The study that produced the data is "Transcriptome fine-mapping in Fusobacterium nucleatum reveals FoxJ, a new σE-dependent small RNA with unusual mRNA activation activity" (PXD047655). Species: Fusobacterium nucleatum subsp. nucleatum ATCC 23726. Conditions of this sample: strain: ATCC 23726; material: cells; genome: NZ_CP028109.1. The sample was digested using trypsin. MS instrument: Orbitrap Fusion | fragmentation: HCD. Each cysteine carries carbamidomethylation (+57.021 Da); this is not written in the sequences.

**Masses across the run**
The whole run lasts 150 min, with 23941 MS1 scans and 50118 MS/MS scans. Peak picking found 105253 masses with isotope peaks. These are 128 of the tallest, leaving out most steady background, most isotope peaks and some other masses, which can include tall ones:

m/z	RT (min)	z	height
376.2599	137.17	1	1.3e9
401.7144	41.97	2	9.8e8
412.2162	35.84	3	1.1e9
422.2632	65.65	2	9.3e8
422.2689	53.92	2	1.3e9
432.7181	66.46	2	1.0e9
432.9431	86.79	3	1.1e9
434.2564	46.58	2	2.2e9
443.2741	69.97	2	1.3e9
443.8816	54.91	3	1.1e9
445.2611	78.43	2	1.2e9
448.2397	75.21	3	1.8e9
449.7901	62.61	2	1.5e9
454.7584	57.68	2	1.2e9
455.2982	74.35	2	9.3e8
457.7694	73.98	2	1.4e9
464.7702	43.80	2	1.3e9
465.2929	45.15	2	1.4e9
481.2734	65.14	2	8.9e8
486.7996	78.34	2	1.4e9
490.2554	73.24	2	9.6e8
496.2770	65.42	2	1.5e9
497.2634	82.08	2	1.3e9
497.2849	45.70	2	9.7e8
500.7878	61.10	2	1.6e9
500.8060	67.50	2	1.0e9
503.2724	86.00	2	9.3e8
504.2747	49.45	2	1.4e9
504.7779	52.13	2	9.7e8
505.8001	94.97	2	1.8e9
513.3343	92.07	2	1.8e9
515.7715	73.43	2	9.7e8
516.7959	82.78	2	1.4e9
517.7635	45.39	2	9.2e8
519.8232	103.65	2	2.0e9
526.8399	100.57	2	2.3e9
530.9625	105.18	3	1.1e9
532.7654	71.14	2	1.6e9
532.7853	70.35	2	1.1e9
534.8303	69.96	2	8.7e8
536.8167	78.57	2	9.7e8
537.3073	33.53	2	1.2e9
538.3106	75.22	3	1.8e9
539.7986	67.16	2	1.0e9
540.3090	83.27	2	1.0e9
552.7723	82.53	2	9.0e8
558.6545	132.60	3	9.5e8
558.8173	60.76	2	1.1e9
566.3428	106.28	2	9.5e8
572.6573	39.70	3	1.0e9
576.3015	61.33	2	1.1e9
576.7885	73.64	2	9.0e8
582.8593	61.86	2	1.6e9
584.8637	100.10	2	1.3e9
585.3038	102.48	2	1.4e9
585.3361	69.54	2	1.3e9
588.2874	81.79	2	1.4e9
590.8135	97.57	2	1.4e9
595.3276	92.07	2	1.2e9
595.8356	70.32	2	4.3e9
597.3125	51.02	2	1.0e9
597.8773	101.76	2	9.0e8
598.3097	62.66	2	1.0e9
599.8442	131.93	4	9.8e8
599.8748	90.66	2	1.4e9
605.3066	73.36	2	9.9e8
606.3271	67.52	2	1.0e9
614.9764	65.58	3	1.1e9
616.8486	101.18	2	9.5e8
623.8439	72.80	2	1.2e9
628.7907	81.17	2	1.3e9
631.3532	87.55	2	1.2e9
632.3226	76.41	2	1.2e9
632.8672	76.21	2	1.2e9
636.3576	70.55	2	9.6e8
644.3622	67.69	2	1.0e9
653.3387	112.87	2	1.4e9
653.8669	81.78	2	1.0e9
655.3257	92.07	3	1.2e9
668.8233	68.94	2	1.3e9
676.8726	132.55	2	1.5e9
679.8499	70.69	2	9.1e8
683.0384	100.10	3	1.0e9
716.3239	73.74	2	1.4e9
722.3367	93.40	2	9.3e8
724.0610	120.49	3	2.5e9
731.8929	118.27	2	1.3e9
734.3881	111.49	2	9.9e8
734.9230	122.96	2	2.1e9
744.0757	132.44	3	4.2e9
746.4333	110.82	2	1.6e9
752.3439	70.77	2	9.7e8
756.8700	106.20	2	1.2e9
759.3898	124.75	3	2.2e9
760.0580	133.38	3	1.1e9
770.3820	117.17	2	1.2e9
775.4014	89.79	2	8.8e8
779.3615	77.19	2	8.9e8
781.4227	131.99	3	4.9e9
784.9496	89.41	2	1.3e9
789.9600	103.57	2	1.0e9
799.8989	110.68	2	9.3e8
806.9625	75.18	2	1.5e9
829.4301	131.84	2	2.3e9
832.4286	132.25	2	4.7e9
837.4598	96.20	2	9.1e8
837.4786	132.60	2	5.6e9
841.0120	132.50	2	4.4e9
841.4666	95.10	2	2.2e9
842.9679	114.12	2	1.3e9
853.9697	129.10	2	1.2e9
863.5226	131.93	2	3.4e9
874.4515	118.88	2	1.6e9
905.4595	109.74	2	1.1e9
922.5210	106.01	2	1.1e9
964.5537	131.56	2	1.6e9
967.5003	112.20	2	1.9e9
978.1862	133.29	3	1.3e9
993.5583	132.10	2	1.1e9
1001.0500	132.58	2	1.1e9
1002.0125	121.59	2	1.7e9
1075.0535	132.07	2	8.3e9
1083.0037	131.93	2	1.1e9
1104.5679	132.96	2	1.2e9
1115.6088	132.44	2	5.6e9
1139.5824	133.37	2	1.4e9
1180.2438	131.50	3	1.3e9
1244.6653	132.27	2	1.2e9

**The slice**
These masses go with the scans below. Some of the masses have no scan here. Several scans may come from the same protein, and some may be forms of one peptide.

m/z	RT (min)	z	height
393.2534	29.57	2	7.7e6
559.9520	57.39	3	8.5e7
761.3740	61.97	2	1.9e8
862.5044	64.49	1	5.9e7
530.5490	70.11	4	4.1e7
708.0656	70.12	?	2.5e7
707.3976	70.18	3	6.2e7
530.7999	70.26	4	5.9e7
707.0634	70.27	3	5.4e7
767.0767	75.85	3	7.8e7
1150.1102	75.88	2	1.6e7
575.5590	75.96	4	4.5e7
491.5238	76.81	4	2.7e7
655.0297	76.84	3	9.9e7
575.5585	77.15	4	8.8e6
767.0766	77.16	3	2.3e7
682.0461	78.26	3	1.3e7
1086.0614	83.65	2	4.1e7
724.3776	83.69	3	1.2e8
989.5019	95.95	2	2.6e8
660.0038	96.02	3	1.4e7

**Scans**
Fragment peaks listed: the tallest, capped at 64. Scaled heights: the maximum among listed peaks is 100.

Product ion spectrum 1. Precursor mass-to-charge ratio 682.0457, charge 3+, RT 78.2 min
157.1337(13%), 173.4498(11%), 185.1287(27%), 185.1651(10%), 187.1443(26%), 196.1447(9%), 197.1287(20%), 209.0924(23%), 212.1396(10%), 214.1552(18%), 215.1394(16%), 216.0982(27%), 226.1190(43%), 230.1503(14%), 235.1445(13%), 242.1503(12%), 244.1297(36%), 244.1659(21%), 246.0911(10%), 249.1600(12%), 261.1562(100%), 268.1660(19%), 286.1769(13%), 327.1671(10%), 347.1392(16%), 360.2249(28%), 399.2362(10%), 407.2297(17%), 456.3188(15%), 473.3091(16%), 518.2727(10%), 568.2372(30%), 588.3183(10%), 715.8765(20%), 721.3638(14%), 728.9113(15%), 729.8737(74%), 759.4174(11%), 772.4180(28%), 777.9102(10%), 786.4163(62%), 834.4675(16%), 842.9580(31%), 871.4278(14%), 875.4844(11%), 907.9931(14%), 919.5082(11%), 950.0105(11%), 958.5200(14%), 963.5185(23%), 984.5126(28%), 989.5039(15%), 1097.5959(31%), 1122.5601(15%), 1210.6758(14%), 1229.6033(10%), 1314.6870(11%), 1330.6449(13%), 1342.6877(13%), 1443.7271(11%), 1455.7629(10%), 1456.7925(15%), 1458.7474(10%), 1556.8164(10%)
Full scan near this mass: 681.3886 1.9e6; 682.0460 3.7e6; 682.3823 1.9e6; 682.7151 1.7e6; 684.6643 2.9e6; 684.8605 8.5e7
Sequence: KTNMITEAVRGEGAILVNK
Match confidence: probable
Peak identities: 157.1337 is internal AI-CO, 185.1287 is internal AI, 187.1443 is internal IT-CO, 197.1287 is internal IT-H2O, 212.1396 is b2-H2O, 215.1394 is internal IT, 216.0982 is internal TN, 230.1503 is b2, 242.1503 is internal GAI, 244.1297 is y2-NH3, 246.0911 is internal NM, 261.1562 is y2, 327.1671 is b3-NH3, 347.1392 is internal TNM, 360.2249 is y3, 473.3091 is y4, 588.3183 is b5, 721.3638 is b14-NH3 2+, 728.9113 is y14 2+, 729.8737 is b14 2+, 777.9102 is b15-NH3 2+, 786.4163 is b15 2+, 842.9580 is b16 2+, 871.4278 is b8-H2O, 907.9931 is y17 2+, 950.0105 is y18-NH3 2+, 958.5200 is y18 2+, 1458.7474 is b14

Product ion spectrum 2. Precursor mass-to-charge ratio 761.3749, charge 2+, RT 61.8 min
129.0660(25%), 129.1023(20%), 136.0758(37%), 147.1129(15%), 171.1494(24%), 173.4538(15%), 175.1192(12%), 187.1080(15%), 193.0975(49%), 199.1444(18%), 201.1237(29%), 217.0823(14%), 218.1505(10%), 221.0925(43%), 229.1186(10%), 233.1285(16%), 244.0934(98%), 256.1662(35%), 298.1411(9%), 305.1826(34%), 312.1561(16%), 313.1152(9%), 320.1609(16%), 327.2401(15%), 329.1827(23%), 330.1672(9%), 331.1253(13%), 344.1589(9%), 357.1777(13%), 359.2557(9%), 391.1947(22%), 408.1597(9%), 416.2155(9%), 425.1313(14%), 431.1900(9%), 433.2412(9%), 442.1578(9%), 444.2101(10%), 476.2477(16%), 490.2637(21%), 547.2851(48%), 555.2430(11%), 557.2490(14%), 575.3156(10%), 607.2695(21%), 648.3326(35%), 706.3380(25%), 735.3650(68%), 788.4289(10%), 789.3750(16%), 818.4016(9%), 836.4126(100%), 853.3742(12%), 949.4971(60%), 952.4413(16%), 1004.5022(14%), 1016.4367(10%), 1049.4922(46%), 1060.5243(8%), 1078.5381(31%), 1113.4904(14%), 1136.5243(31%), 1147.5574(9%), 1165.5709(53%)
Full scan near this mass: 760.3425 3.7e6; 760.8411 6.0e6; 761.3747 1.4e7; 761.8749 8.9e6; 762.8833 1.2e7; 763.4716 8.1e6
Sequence: GADLSELTSTGGQSAK
Match confidence: possible
Could also be: GADLSEITSTGGQSAK - possible
Peak identities (first sequence): 129.0660 is b2, 129.1023 is y1-H2O, 147.1129 is y1, 201.1237 is y2-NH3, 217.0823 is internal SE, 218.1505 is y2, 229.1186 is internal DL, 244.0934 is b3, 305.1826 is y3, 312.1561 is internal LSE-H2O, 329.1827 is a4, 330.1672 is internal LSE, 344.1589 is internal TGGQ, 357.1777 is b4, 416.2155 is y4-NH3, 433.2412 is y4, 444.2101 is b5, 490.2637 is y5, 547.2851 is y6, 555.2430 is b6-H2O, 648.3326 is y7, 735.3650 is y8, 818.4016 is y9-H2O, 836.4126 is y9, 949.4971 is y10, 1060.5243 is y11-H2O, 1078.5381 is y11, 1147.5574 is y12-H2O, 1165.5709 is y12
Probable co-eluting peptide: GYVSPYM(ox)VTDSER [z=2] - 175.1192 is y1, 221.0925 is b2, 320.1609 is b3, 391.1947 is y3, 607.2695 is y5, 706.3380 is y6, 853.3742 is y7, 1016.4367 is y8, 1113.4904 is y9

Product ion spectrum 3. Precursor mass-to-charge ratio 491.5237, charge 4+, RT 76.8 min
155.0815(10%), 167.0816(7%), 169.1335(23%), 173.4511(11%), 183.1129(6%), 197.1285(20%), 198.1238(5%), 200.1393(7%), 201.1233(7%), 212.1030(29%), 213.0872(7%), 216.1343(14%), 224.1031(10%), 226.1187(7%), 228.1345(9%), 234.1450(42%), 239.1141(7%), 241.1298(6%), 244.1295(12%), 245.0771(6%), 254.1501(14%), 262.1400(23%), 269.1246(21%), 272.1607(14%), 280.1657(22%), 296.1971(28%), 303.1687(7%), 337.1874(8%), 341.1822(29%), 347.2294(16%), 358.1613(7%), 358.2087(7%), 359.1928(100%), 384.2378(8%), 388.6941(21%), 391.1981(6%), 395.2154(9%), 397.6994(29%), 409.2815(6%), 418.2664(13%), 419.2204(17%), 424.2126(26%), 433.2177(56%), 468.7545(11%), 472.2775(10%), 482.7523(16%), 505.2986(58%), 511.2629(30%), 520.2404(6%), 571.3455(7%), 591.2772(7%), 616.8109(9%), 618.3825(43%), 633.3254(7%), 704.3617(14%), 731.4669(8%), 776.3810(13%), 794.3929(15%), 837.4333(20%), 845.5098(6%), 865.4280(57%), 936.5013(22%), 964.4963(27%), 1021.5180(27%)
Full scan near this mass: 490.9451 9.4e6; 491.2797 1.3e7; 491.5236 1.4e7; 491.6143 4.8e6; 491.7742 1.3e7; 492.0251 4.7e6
Sequence: THRPTGGSAVGPNIISALSK
Match confidence: confident
Peak identities: 155.0815 is internal GP, 200.1393 is internal NI-CO, 201.1233 is y4-NH3 2+, 212.1030 is internal PN, 216.1343 is y2-H2O, 228.1345 is internal NI, 234.1450 is y2, 239.1141 is b2, 254.1501 is internal VGP, 269.1246 is internal GPN, 272.1607 is internal ISA, 347.2294 is y3, 359.1928 is internal SALS, 388.6941 is b8-H2O 2+, 395.2154 is b3, 397.6994 is b8 2+, 418.2664 is y4, 424.2126 is b9-H2O 2+, 433.2177 is b9 2+, 482.7523 is b10 2+, 505.2986 is y5, 511.2629 is b11 2+, 616.8109 is b13 2+, 618.3825 is y6, 731.4669 is y7, 776.3810 is b8-H2O, 794.3929 is b8, 837.4333 is a9, 845.5098 is y8, 865.4280 is b9, 936.5013 is a10, 964.4963 is b10, 1021.5180 is b11

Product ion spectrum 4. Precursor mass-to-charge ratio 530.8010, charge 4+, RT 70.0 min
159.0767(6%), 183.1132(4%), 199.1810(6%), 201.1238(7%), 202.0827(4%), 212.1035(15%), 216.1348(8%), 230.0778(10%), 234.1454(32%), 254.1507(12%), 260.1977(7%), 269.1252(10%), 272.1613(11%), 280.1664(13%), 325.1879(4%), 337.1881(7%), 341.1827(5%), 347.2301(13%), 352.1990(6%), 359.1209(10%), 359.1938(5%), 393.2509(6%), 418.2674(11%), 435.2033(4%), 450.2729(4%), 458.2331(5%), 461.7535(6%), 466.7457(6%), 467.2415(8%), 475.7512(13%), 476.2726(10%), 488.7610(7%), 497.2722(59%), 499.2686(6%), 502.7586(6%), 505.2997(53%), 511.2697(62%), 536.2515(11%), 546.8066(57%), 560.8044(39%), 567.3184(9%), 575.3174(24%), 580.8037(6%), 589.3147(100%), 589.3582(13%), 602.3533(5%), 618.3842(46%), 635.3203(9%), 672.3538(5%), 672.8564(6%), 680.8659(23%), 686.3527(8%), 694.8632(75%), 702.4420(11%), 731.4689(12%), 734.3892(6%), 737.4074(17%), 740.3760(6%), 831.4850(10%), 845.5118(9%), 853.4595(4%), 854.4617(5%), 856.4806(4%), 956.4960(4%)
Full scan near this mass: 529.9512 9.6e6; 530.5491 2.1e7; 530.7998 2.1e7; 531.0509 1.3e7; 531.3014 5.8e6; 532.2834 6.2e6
Sequence: RTHRPTGGSAVGPNIISALSK with an M+1 precursor
Match confidence: confident
Peak identities: 159.0767 is internal TG, 201.1238 is y4-NH3 2+, 202.0827 is internal GGS, 212.1035 is internal PN, 216.1348 is y2-H2O, 234.1454 is y2, 254.1507 is internal VGP, 269.1252 is internal GPN, 272.1613 is internal ISA, 325.1879 is internal PNI, 341.1827 is b10 3+, 347.2301 is y3, 359.1938 is internal SALS, 418.2674 is y4, 466.7457 is b9-H2O 2+, 467.2415 is b9-NH3 2+, 475.7512 is b9 2+, 502.7586 is b10-NH3 2+, 505.2997 is y5, 511.2697 is b10 2+, 560.8044 is b11 2+, 580.8037 is b12-NH3 2+, 589.3147 is b12 2+, 618.3842 is y6, 686.3527 is b14-NH3 2+, 694.8632 is b14 2+, 731.4689 is y7, 845.5118 is y8

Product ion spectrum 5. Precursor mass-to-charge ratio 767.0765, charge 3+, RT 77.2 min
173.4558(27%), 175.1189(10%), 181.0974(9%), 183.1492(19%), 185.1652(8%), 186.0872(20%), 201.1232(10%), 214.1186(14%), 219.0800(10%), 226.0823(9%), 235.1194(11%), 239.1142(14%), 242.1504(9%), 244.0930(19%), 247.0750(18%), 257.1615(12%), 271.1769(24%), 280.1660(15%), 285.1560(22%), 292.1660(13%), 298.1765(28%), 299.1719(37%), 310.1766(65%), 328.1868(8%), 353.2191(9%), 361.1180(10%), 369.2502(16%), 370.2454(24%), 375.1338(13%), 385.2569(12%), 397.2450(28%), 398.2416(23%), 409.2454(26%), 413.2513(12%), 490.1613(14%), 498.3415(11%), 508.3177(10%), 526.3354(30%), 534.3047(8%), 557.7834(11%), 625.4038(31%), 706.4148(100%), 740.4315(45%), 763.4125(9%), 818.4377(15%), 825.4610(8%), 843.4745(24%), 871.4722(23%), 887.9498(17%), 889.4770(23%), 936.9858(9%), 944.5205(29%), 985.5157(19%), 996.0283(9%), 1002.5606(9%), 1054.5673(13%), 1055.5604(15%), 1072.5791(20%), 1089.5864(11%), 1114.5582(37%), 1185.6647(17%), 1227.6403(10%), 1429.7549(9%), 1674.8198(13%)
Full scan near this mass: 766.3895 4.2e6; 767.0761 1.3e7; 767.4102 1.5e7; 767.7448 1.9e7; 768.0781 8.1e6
Sequence: KVGGALVDMNEIQTHPTVVYK
Match confidence: confident
Peak identities: 186.0872 is internal GGA, 201.1232 is internal TV, 214.1186 is internal VGG, 219.0800 is internal DM-CO, 226.0823 is internal NE-H2O, 235.1194 is internal HP, 239.1142 is internal TH, 242.1504 is internal IQ, 244.0930 is internal NE, 247.0750 is internal DM, 280.1660 is internal PTV-H2O, 285.1560 is internal VGGA, 292.1660 is y2-H2O, 298.1765 is internal PTV, 299.1719 is internal GGAL, 310.1766 is y2, 328.1868 is internal LVD, 361.1180 is internal DMN, 375.1338 is internal MNE, 385.2569 is a5, 397.2450 is internal PTVV, 409.2454 is y3, 413.2513 is b5, 490.1613 is internal DMNE, 498.3415 is a6, 508.3177 is y4, 526.3354 is b6, 557.7834 is b11 2+, 625.4038 is b7, 706.4148 is y6, 740.4315 is b8, 825.4610 is y7-H2O, 843.4745 is y7, 871.4722 is b9, 887.9498 is b17-NH3 2+, 936.9858 is b18-H2O 2+, 944.5205 is y8, 985.5157 is b10, 1054.5673 is y9-H2O, 1055.5604 is y9-NH3, 1072.5791 is y9, 1114.5582 is b11, 1185.6647 is y10, 1227.6403 is b12, 1674.8198 is y14

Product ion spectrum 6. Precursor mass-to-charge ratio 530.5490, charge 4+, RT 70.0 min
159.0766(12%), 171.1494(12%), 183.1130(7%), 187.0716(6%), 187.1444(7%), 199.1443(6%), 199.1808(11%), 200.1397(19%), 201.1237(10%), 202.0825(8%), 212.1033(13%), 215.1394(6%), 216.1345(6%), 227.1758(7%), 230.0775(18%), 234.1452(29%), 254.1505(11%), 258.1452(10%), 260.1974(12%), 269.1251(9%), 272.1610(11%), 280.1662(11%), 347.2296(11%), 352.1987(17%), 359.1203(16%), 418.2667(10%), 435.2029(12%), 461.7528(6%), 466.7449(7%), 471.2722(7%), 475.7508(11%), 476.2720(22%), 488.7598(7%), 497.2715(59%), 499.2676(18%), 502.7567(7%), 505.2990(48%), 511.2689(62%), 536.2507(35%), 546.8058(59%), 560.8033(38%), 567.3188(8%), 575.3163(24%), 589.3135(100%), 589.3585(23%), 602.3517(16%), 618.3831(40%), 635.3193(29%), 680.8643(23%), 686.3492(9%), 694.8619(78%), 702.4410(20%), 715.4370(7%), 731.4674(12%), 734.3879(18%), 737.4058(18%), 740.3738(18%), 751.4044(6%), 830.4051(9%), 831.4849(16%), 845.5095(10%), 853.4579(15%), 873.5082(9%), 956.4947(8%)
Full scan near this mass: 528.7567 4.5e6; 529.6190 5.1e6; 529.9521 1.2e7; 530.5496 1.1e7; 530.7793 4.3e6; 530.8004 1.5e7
Compared with scan 3, the neutral mass is about 156.10 Da heavier. The peaks in common include scan 3's y2, y3, y4, y5, y6, y7 and y8. Shifted by that mass, divided by the ion's charge: scan 3's b8 2+ to 475.7508 (b9 2+ here), b9 2+ to 511.2689 (b10 2+ here), b10 2+ to 560.8033 (b11 2+ here), b11 2+ to 589.3135 (b12 2+ here), b13 2+ to 694.8619 (b14 2+ here).
Sequence: RTHRPTGGSAVGPNIISALSK
Match confidence: confident
Peak identities: 159.0766 is internal TG, 199.1808 is internal II-CO, 201.1237 is y4-NH3 2+, 202.0825 is internal GGS, 212.1033 is internal PN, 216.1345 is y2-H2O, 227.1758 is internal II, 234.1452 is y2, 254.1505 is internal VGP, 258.1452 is internal SAV, 269.1251 is internal GPN, 272.1610 is internal ISA, 347.2296 is y3, 418.2667 is y4, 466.7449 is b9-H2O 2+, 475.7508 is b9 2+, 502.7567 is b10-NH3 2+, 505.2990 is y5, 511.2689 is b10 2+, 560.8033 is b11 2+, 589.3135 is b12 2+, 618.3831 is y6, 686.3492 is b14-NH3 2+, 694.8619 is b14 2+, 731.4674 is y7, 751.4044 is b15 2+, 845.5095 is y8

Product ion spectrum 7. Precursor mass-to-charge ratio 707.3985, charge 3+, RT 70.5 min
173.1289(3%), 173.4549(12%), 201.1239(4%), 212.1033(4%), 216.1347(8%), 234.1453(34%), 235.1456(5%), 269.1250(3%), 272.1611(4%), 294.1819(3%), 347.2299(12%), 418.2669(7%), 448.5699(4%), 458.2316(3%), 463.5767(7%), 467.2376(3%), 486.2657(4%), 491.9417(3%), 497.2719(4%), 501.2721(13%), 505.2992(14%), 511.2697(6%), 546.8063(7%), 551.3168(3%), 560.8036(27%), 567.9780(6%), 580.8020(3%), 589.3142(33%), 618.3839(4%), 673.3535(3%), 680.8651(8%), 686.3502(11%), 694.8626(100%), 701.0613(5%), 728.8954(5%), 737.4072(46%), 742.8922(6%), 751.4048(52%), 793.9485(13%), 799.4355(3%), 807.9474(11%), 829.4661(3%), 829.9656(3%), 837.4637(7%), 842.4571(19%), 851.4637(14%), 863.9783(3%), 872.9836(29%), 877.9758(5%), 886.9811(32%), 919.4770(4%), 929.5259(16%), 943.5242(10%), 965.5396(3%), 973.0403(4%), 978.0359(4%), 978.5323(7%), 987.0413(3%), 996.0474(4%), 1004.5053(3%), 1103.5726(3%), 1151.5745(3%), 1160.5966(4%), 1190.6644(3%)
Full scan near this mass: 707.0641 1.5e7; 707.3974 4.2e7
Sequence: RTHRPTGGSAVGPNIISALSK with an M+1 precursor
Match confidence: confident
Peak identities: 201.1239 is y4-NH3 2+, 212.1033 is internal PN, 216.1347 is y2-H2O, 234.1453 is y2, 269.1250 is internal GPN, 272.1611 is internal ISA, 347.2299 is y3, 418.2669 is y4, 467.2376 is b9-NH3 2+, 505.2992 is y5, 511.2697 is b10 2+, 551.3168 is b4, 560.8036 is b11 2+, 580.8020 is b12-NH3 2+, 589.3142 is b12 2+, 618.3839 is y6, 686.3502 is b14-NH3 2+, 694.8626 is b14 2+, 701.0613 is precursor-H2O 3+, 742.8922 is b15-NH3 2+, 751.4048 is b15 2+, 799.4355 is b16-NH3 2+, 807.9474 is b16 2+, 842.4571 is b17-H2O 2+, 851.4637 is b17 2+, 877.9758 is b18-H2O 2+, 886.9811 is b18 2+, 943.5242 is b19 2+, 973.0403 is y20-H2O 2+, 978.0359 is b20-H2O 2+, 978.5323 is b20-NH3 2+, 987.0413 is b20 2+, 1004.5053 is b10-NH3, 1103.5726 is b11-NH3, 1160.5966 is b12-NH3

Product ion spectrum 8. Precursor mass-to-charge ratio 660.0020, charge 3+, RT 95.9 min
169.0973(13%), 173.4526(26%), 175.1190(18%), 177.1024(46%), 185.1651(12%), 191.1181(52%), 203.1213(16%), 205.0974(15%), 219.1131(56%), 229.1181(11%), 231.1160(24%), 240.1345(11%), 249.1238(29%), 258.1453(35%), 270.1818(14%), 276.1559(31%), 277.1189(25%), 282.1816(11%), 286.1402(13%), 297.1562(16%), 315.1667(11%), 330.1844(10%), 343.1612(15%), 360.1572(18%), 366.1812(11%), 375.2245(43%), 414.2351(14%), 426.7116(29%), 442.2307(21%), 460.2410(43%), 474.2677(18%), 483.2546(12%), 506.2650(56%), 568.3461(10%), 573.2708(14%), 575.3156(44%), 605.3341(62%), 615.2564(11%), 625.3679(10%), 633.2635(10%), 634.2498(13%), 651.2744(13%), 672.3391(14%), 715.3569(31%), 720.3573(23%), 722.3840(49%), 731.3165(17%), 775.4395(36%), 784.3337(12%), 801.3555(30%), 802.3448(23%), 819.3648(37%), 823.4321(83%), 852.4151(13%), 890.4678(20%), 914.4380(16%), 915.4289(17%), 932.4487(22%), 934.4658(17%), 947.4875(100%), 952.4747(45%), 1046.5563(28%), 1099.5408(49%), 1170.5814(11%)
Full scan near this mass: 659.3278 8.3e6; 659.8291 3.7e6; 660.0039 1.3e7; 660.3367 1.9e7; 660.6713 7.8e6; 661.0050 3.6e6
Sequence: GFGSTNSPAIVGDGIVMVEK
Match confidence: confident
Peak identities: 169.0973 is internal PA, 177.1024 is a2, 203.1213 is internal VM-CO, 205.0974 is b2, 229.1181 is internal VE, 231.1160 is internal VM, 258.1453 is y2-H2O, 270.1818 is internal IVG, 276.1559 is y2, 282.1816 is internal PAI, 286.1402 is internal DGI, 330.1844 is internal VMV, 343.1612 is internal GDGI, 360.1572 is internal MVE, 375.2245 is y3, 506.2650 is y4, 605.3341 is y5, 633.2635 is b7-H2O, 634.2498 is b7-NH3, 651.2744 is b7, 775.4395 is y7, 801.3555 is b9-H2O, 802.3448 is b9-NH3, 819.3648 is b9, 890.4678 is y8, 914.4380 is b10-H2O, 915.4289 is b10-NH3, 932.4487 is b10, 947.4875 is y9, 952.4747 is y19-NH3 2+, 1046.5563 is y10
Probable co-eluting peptide: FAFETFTAVER [z=2] - 175.1190 is y1, 219.1131 is b2, 366.1812 is b3, 474.2677 is y4, 575.3156 is y5, 722.3840 is y6, 823.4321 is y7, 1099.5408 is y9, 1170.5814 is y10

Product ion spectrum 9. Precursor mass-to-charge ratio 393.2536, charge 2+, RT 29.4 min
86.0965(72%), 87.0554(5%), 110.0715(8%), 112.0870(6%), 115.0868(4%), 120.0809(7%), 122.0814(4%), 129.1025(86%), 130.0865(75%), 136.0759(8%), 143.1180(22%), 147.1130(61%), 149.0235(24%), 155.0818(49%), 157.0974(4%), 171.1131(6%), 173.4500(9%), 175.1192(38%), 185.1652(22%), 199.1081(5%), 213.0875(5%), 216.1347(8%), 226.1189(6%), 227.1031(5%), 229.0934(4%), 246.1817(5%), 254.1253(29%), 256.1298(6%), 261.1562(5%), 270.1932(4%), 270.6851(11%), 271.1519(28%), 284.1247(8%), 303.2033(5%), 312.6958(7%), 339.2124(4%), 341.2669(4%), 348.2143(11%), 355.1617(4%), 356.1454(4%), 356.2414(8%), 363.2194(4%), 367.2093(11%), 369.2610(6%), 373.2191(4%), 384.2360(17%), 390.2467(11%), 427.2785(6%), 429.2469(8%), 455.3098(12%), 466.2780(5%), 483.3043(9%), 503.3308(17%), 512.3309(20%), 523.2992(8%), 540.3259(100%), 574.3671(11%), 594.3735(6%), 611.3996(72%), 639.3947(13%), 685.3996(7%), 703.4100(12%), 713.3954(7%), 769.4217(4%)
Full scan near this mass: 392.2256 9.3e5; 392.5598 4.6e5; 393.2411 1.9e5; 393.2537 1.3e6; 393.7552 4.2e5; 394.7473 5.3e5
Sequence: NRIVGVK
Match confidence: confident
Peak identities: 86.0965 is immonium L/I, 87.0554 is a1, 112.0870 is immonium R-NH3, 129.1025 is y1-H2O, 130.0865 is y1-NH3, 147.1130 is y1, 157.0974 is internal VG, 246.1817 is y2, 254.1253 is b2-NH3, 270.1932 is internal RI, 271.1519 is b2, 303.2033 is y3, 356.2414 is a3, 367.2093 is b3-NH3, 369.2610 is internal RIV, 384.2360 is b3, 455.3098 is a4, 466.2780 is b4-NH3, 483.3043 is b4, 512.3309 is a5, 523.2992 is b5-NH3, 540.3259 is b5, 611.3996 is a6, 639.3947 is b6

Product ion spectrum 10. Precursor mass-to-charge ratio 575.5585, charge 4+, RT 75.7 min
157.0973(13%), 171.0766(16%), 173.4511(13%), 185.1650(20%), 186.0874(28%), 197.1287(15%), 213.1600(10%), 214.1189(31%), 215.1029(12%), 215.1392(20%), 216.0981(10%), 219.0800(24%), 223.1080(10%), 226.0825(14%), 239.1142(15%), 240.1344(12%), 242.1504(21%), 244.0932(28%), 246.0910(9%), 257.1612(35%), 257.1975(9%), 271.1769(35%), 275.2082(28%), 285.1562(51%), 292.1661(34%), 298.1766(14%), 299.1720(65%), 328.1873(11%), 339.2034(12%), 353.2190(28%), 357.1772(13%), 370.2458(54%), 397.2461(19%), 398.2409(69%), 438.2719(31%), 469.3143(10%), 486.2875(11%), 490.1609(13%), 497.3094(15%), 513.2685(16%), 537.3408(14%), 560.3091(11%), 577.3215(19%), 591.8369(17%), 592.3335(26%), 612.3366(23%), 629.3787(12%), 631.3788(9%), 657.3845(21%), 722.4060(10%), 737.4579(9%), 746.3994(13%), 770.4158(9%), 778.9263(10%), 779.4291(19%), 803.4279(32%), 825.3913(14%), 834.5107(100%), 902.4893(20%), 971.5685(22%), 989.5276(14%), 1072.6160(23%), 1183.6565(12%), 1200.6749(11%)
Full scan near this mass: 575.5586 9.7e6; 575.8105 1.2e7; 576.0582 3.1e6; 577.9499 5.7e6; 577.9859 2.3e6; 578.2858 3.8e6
Sequence: VGGALVDMNEIQTHPTVVYKK
Match confidence: confident
Peak identities: 157.0973 is b2, 185.1650 is internal LV-CO, 186.0874 is internal GGA, 213.1600 is internal LV, 214.1189 is b3, 215.1029 is internal VD, 216.0981 is internal NE-CO, 226.0825 is internal NE-H2O, 239.1142 is internal TH, 242.1504 is internal IQ, 244.0932 is internal NE, 246.0910 is internal MN, 257.1612 is a4, 257.1975 is y2-H2O, 275.2082 is y2, 285.1562 is b4, 292.1661 is internal YK, 298.1766 is internal PTV, 299.1720 is internal GGAL, 328.1873 is internal LVD, 357.1772 is internal NEI, 370.2458 is a5, 397.2461 is internal PTVV, 398.2409 is b5, 438.2719 is y3, 469.3143 is a6, 486.2875 is y8 2+, 490.1609 is internal DMNE, 497.3094 is b6, 537.3408 is y4, 560.3091 is internal PTVVY, 591.8369 is y10-H2O 2+, 592.3335 is y10-NH3 2+, 612.3366 is b7, 657.3845 is y11 2+, 737.4579 is y6, 770.4158 is y13-NH3 2+, 778.9263 is y13 2+, 834.5107 is y7, 971.5685 is y8, 1072.6160 is y9, 1183.6565 is y10-NH3, 1200.6749 is y10

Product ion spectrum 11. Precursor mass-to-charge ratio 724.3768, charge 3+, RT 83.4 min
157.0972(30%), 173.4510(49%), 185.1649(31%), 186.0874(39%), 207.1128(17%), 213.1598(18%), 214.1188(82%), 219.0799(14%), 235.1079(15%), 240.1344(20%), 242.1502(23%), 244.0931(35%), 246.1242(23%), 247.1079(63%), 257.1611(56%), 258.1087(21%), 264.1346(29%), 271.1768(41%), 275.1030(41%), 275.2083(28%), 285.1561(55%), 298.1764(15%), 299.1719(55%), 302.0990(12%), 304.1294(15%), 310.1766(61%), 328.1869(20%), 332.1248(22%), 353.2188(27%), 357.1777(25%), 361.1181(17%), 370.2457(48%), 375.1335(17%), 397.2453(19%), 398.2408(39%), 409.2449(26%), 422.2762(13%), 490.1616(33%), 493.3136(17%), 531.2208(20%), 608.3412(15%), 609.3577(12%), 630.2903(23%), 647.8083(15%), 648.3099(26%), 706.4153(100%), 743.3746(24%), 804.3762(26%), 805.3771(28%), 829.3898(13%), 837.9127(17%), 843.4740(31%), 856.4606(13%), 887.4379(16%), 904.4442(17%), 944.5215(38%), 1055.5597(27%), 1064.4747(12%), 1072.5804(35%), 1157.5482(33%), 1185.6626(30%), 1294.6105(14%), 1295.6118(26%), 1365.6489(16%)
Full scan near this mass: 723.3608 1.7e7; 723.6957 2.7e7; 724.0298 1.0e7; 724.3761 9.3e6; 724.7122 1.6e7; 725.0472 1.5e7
Relative to scan 10, the neutral mass is about 128.10 Da lighter. Shared peaks include that scan's b2, b3, b4 and b5. Shifted by that mass: scan 10's y3 to 310.1766 (y2 here), y4 to 409.2449 (y3 here), y6 to 609.3577 (y5 here), y7 to 706.4153 (y6 here), y8 to 843.4740 (y7 here).
Sequence: VGGALVDMNEIQTHPTVVYK
Match confidence: confident
Peak identities: 157.0972 is b2, 186.0874 is internal GGA, 214.1188 is b3, 242.1502 is internal GAL, 257.1611 is a4, 285.1561 is b4, 298.1764 is internal PTV, 299.1719 is internal GGAL, 310.1766 is y2, 328.1869 is internal LVD, 357.1777 is internal NEI, 361.1181 is internal DMN, 370.2457 is a5, 375.1335 is internal MNE, 397.2453 is internal PTVV, 398.2408 is b5, 409.2449 is y3, 490.1616 is internal DMNE, 609.3577 is y5, 706.4153 is y6, 743.3746 is b8, 837.9127 is y14 2+, 843.4740 is y7, 944.5215 is y8, 1055.5597 is y9-NH3, 1072.5804 is y9, 1185.6626 is y10
Probable co-eluting peptide: QYGAEVILHGDVYDDAFKK [z=3] - 275.2083 is y2, 422.2762 is y3, 493.3136 is y4, 608.3412 is y5, 1157.5482 is y10, 1294.6105 is y11

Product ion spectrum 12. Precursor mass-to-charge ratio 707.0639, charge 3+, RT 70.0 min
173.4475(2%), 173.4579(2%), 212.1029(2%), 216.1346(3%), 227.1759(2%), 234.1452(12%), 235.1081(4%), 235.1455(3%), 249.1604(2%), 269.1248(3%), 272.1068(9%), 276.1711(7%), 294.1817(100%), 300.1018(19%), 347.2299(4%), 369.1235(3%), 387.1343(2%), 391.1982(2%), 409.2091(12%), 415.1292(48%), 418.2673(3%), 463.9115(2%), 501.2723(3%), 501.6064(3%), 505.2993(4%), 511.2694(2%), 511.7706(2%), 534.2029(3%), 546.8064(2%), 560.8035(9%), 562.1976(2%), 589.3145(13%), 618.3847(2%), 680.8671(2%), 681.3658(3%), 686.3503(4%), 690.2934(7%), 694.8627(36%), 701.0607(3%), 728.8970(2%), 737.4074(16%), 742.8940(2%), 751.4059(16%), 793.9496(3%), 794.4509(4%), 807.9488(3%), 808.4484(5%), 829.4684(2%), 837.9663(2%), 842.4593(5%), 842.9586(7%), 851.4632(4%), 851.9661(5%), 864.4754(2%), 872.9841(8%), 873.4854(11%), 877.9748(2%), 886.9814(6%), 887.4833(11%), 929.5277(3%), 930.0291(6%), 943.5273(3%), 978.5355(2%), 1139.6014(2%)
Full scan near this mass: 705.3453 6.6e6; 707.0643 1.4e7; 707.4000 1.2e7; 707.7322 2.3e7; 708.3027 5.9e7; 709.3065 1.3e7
The same neutral mass as scan 6, at another charge and at about the same time. Recurring here: scan 6's b12 2+, b14 2+, b15 2+, y2, y3, y4, y5 and y6.
Sequence: RTHRPTGGSAVGPNIISALSK
Match confidence: probable
Peak identities: 216.1346 is y2-H2O, 234.1452 is y2, 269.1248 is internal GPN, 347.2299 is y3, 418.2673 is y4, 505.2993 is y5, 511.2694 is b10 2+, 511.7706 is b10 2+ isotope, 560.8035 is b11 2+, 589.3145 is b12 2+, 618.3847 is y6, 686.3503 is b14-NH3 2+, 694.8627 is b14 2+, 701.0607 is precursor-H2O 3+, 742.8940 is b15-NH3 2+, 751.4059 is b15 2+, 807.9488 is b16 2+, 808.4484 is b16 2+ isotope, 842.4593 is b17-H2O 2+, 842.9586 is b17-H2O 2+ isotope, 851.4632 is b17 2+, 851.9661 is b17 2+ isotope, 877.9748 is b18-H2O 2+, 886.9814 is b18 2+, 887.4833 is b18 2+ isotope, 943.5273 is b19 2+, 978.5355 is b20-NH3 2+

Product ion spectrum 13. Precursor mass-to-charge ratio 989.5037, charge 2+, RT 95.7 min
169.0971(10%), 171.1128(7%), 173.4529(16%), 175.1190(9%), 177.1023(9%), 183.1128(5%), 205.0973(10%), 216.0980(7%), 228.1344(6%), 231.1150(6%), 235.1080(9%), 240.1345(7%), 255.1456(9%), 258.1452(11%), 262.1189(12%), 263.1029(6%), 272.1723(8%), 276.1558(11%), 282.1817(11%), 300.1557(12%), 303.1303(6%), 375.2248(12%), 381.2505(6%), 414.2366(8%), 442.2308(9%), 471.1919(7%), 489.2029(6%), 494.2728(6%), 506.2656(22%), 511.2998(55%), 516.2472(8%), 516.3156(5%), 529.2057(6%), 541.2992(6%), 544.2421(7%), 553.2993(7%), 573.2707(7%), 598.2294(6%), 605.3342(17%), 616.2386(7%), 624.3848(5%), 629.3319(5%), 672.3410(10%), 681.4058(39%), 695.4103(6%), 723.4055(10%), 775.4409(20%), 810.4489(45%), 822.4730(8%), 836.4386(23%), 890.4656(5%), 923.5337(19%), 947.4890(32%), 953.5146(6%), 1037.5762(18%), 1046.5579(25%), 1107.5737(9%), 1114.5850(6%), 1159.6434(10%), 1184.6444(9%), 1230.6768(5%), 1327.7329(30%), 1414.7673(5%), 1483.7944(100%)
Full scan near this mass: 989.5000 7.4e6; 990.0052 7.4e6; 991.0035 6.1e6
Same neutral mass as scan 8, at another charge and at about the same time. The peaks in common include scan 8's y2, y3, y4, y5, y7, y8, y9 and y10.
Sequence: GFGSTNSPAIVGDGIVMVEK
Match confidence: confident
Peak identities: 177.1023 is a2, 205.0973 is b2, 258.1452 is y2-H2O, 262.1189 is b3, 276.1558 is y2, 282.1817 is internal PAI, 303.1303 is internal STN, 375.2248 is y3, 381.2505 is internal PAIV, 506.2656 is y4, 553.2993 is internal PAIVGD, 605.3342 is y5, 775.4409 is y7, 890.4656 is y8, 947.4890 is y9, 1046.5579 is y10, 1159.6434 is y11, 1230.6768 is y12, 1327.7329 is y13, 1414.7673 is y14

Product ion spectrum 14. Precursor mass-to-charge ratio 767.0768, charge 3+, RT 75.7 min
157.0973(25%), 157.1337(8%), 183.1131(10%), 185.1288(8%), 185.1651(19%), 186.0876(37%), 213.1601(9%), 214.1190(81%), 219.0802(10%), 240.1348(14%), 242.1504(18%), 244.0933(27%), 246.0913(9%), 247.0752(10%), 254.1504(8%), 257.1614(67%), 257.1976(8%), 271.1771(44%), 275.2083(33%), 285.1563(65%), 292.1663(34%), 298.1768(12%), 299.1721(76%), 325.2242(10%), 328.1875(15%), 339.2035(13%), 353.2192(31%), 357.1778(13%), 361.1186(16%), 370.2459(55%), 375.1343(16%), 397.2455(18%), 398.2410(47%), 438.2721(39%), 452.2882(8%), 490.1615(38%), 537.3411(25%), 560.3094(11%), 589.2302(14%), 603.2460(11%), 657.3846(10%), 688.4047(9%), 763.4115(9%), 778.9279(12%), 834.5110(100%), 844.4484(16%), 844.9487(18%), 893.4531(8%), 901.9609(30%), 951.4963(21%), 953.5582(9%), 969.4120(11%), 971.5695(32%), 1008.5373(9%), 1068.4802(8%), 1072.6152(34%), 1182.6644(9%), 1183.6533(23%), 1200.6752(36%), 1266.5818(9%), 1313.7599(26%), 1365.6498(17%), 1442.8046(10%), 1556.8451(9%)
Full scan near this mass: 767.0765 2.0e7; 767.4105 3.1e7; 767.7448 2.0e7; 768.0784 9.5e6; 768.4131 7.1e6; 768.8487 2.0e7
Same neutral mass as scan 10, at another charge and at about the same time. Recurring here: that scan's y3, y4, y7, y8, y9, y10, y11 2+ and y13 2+.
Sequence: VGGALVDMNEIQTHPTVVYKK
Match confidence: confident
Peak identities: 157.0973 is b2, 157.1337 is internal AL-CO, 185.1288 is internal AL, 185.1651 is internal LV-CO, 186.0876 is internal GGA, 213.1601 is internal LV, 214.1190 is b3, 219.0802 is internal DM-CO, 242.1504 is internal IQ, 244.0933 is internal NE, 246.0913 is internal MN, 247.0752 is internal DM, 257.1614 is a4, 257.1976 is y2-H2O, 275.2083 is y2, 285.1563 is b4, 292.1663 is internal YK, 298.1768 is internal PTV, 299.1721 is internal GGAL, 328.1875 is internal LVD, 357.1778 is internal NEI, 361.1186 is internal DMN, 370.2459 is a5, 375.1343 is internal MNE, 397.2455 is internal PTVV, 398.2410 is b5, 438.2721 is y3, 490.1615 is internal DMNE, 537.3411 is y4, 560.3094 is internal PTVVY, 657.3846 is y11 2+, 688.4047 is internal PTVVYK, 778.9279 is y13 2+, 834.5110 is y7, 844.4484 is y14 2+, 844.9487 is y14 2+ isotope, 893.4531 is y15-NH3 2+, 901.9609 is y15 2+, 951.4963 is y16 2+, 953.5582 is y8-H2O, 971.5695 is y8, 1072.6152 is y9, 1182.6644 is y10-H2O, 1183.6533 is y10-NH3, 1200.6752 is y10, 1313.7599 is y11, 1442.8046 is y12, 1556.8451 is y13

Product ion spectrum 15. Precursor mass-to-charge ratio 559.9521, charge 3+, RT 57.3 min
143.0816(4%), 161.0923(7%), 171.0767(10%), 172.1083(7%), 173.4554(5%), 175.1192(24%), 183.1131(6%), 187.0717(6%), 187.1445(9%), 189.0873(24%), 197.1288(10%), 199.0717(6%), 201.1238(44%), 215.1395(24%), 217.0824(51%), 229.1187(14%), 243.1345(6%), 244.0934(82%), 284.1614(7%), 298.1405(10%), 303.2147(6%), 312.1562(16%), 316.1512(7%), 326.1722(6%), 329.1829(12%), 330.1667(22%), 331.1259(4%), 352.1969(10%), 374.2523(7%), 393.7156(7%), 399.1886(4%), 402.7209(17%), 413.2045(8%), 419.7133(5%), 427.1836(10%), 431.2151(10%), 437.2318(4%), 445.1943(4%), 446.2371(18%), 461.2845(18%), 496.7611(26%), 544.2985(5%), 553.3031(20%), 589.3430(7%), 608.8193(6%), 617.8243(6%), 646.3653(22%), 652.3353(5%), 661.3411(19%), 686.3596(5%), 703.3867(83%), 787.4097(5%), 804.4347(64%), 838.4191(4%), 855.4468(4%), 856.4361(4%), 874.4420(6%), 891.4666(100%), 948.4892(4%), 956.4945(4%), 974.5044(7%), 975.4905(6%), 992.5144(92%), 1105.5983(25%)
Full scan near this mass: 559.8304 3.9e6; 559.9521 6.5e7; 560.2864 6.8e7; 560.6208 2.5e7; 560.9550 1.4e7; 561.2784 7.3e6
Sequence: GADLSELTSTGGQSAKR
Match confidence: possible
Could also be: GADLSEITSTGGQSAKR - possible
Peak identities (first sequence): 161.0923 is internal TS-CO, 171.0767 is internal TS-H2O, 175.1192 is y1, 183.1131 is internal LS-H2O, 187.0717 is internal AD, 187.1445 is internal LT-CO, 189.0873 is internal TS, 197.1288 is internal LT-H2O, 199.0717 is internal SE-H2O, 201.1238 is internal LS, 215.1395 is internal LT, 217.0824 is internal SE, 229.1187 is internal DL, 243.1345 is internal EL, 244.0934 is b3, 298.1405 is internal DLS-H2O, 303.2147 is y2, 312.1562 is internal LSE-H2O, 316.1512 is internal DLS, 330.1667 is internal LSE, 352.1969 is y7 2+, 374.2523 is y3, 393.7156 is y8-H2O 2+, 402.7209 is y8 2+, 431.2151 is internal SELT, 437.2318 is y9-H2O 2+, 445.1943 is internal DLSE, 446.2371 is y9 2+, 461.2845 is y4, 496.7611 is y10 2+, 544.2985 is y11-H2O 2+, 553.3031 is y11 2+, 589.3430 is y5, 608.8193 is y12-H2O 2+, 617.8243 is y12 2+, 646.3653 is y6, 652.3353 is y13-H2O 2+, 661.3411 is y13 2+, 686.3596 is y7-NH3, 703.3867 is y7, 787.4097 is y8-NH3, 804.4347 is y8, 874.4420 is y9-NH3, 891.4666 is y9, 974.5044 is y10-H2O, 975.4905 is y10-NH3, 992.5144 is y10, 1105.5983 is y11

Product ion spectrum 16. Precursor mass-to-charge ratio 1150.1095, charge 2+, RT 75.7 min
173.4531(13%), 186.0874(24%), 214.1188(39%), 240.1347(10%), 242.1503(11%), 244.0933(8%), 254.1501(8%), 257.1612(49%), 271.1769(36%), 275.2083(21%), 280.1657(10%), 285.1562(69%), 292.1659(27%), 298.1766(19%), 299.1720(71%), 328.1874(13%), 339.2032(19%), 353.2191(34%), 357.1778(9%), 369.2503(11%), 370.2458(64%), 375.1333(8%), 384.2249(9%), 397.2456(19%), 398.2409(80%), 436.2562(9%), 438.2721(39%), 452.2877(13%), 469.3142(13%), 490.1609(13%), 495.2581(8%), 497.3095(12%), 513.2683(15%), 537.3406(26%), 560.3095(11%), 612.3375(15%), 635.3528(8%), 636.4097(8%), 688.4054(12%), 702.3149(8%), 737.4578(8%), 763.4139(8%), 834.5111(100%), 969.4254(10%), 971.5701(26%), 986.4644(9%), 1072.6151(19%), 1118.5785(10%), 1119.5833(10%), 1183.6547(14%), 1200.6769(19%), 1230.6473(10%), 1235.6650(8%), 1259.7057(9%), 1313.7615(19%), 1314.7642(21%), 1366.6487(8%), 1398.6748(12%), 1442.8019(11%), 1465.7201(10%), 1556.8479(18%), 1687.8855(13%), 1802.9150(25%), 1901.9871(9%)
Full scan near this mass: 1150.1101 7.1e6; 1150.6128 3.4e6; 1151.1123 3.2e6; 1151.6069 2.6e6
Same neutral mass as scan 10, at another charge and at about the same time. Shared peaks include that scan's y2, y3, y4, y6, y7, y8, y9 and y10.
Sequence: VGGALVDMNEIQTHPTVVYKK
Match confidence: confident
Peak identities: 186.0874 is internal GGA, 214.1188 is b3, 242.1503 is internal IQ, 244.0933 is internal NE, 257.1612 is a4, 275.2083 is y2, 280.1657 is internal PTV-H2O, 285.1562 is b4, 292.1659 is internal YK, 298.1766 is internal PTV, 299.1720 is internal GGAL, 328.1874 is internal LVD, 357.1778 is internal NEI, 370.2458 is a5, 375.1333 is internal MNE, 397.2456 is internal PTVV, 398.2409 is b5, 438.2721 is y3, 469.3142 is a6, 490.1609 is internal DMNE, 497.3095 is b6, 537.3406 is y4, 560.3095 is internal PTVVY, 612.3375 is b7, 636.4097 is y5, 688.4054 is internal PTVVYK, 737.4578 is y6, 834.5111 is y7, 971.5701 is y8, 986.4644 is b10, 1072.6151 is y9, 1183.6547 is y10-NH3, 1200.6769 is y10, 1313.7615 is y11, 1314.7642 is y11 isotope, 1442.8019 is y12, 1465.7201 is b14, 1556.8479 is y13, 1687.8855 is y14, 1802.9150 is y15, 1901.9871 is y16

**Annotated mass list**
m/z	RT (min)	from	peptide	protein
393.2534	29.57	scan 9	NRIVGVK	Urocanate reductase (D5RE27)
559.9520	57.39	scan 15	GADLSELTSTGGQSAKR (I or L uncertain)	Urocanate reductase (D5RE27)
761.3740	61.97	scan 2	GADLSELTSTGGQSAK (I or L uncertain)	Urocanate reductase (D5RE27)
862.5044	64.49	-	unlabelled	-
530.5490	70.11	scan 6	RTHRPTGGSAVGPNIISALSK	Urocanate reductase (D5RE27)
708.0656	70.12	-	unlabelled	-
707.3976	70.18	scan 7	RTHRPTGGSAVGPNIISALSK with an M+1 precursor	Urocanate reductase (D5RE27)
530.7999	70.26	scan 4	RTHRPTGGSAVGPNIISALSK with an M+1 precursor	Urocanate reductase (D5RE27)
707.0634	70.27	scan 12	RTHRPTGGSAVGPNIISALSK	Urocanate reductase (D5RE27)
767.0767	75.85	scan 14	VGGALVDMNEIQTHPTVVYKK	Urocanate reductase (D5RE27)
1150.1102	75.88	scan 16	VGGALVDMNEIQTHPTVVYKK	Urocanate reductase (D5RE27)
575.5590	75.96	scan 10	VGGALVDMNEIQTHPTVVYKK	Urocanate reductase (D5RE27)
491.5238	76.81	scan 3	THRPTGGSAVGPNIISALSK	Urocanate reductase (D5RE27)
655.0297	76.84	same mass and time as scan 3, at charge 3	THRPTGGSAVGPNIISALSK	Urocanate reductase (D5RE27)
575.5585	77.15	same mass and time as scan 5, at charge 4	KVGGALVDMNEIQTHPTVVYK	Urocanate reductase (D5RE27)
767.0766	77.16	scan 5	KVGGALVDMNEIQTHPTVVYK	Urocanate reductase (D5RE27)
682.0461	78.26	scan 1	KTNMITEAVRGEGAILVNK	Urocanate reductase (D5RE27)
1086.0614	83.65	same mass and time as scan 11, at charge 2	VGGALVDMNEIQTHPTVVYK	Urocanate reductase (D5RE27)
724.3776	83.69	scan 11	VGGALVDMNEIQTHPTVVYK	Urocanate reductase (D5RE27)
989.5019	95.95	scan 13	GFGSTNSPAIVGDGIVMVEK	Urocanate reductase (D5RE27)
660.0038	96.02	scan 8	GFGSTNSPAIVGDGIVMVEK	Urocanate reductase (D5RE27)

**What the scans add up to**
- Scans 1, 2, 3, 4, 5, 6, 7, 8, 9, 10, 11, 12, 13, 14, 15 and 16: 10 peptides of Urocanate reductase (HMPREF0397_1462, D5RE27). These scans cover residues 234-270, 293-299 and 338-396 of its 577 residues.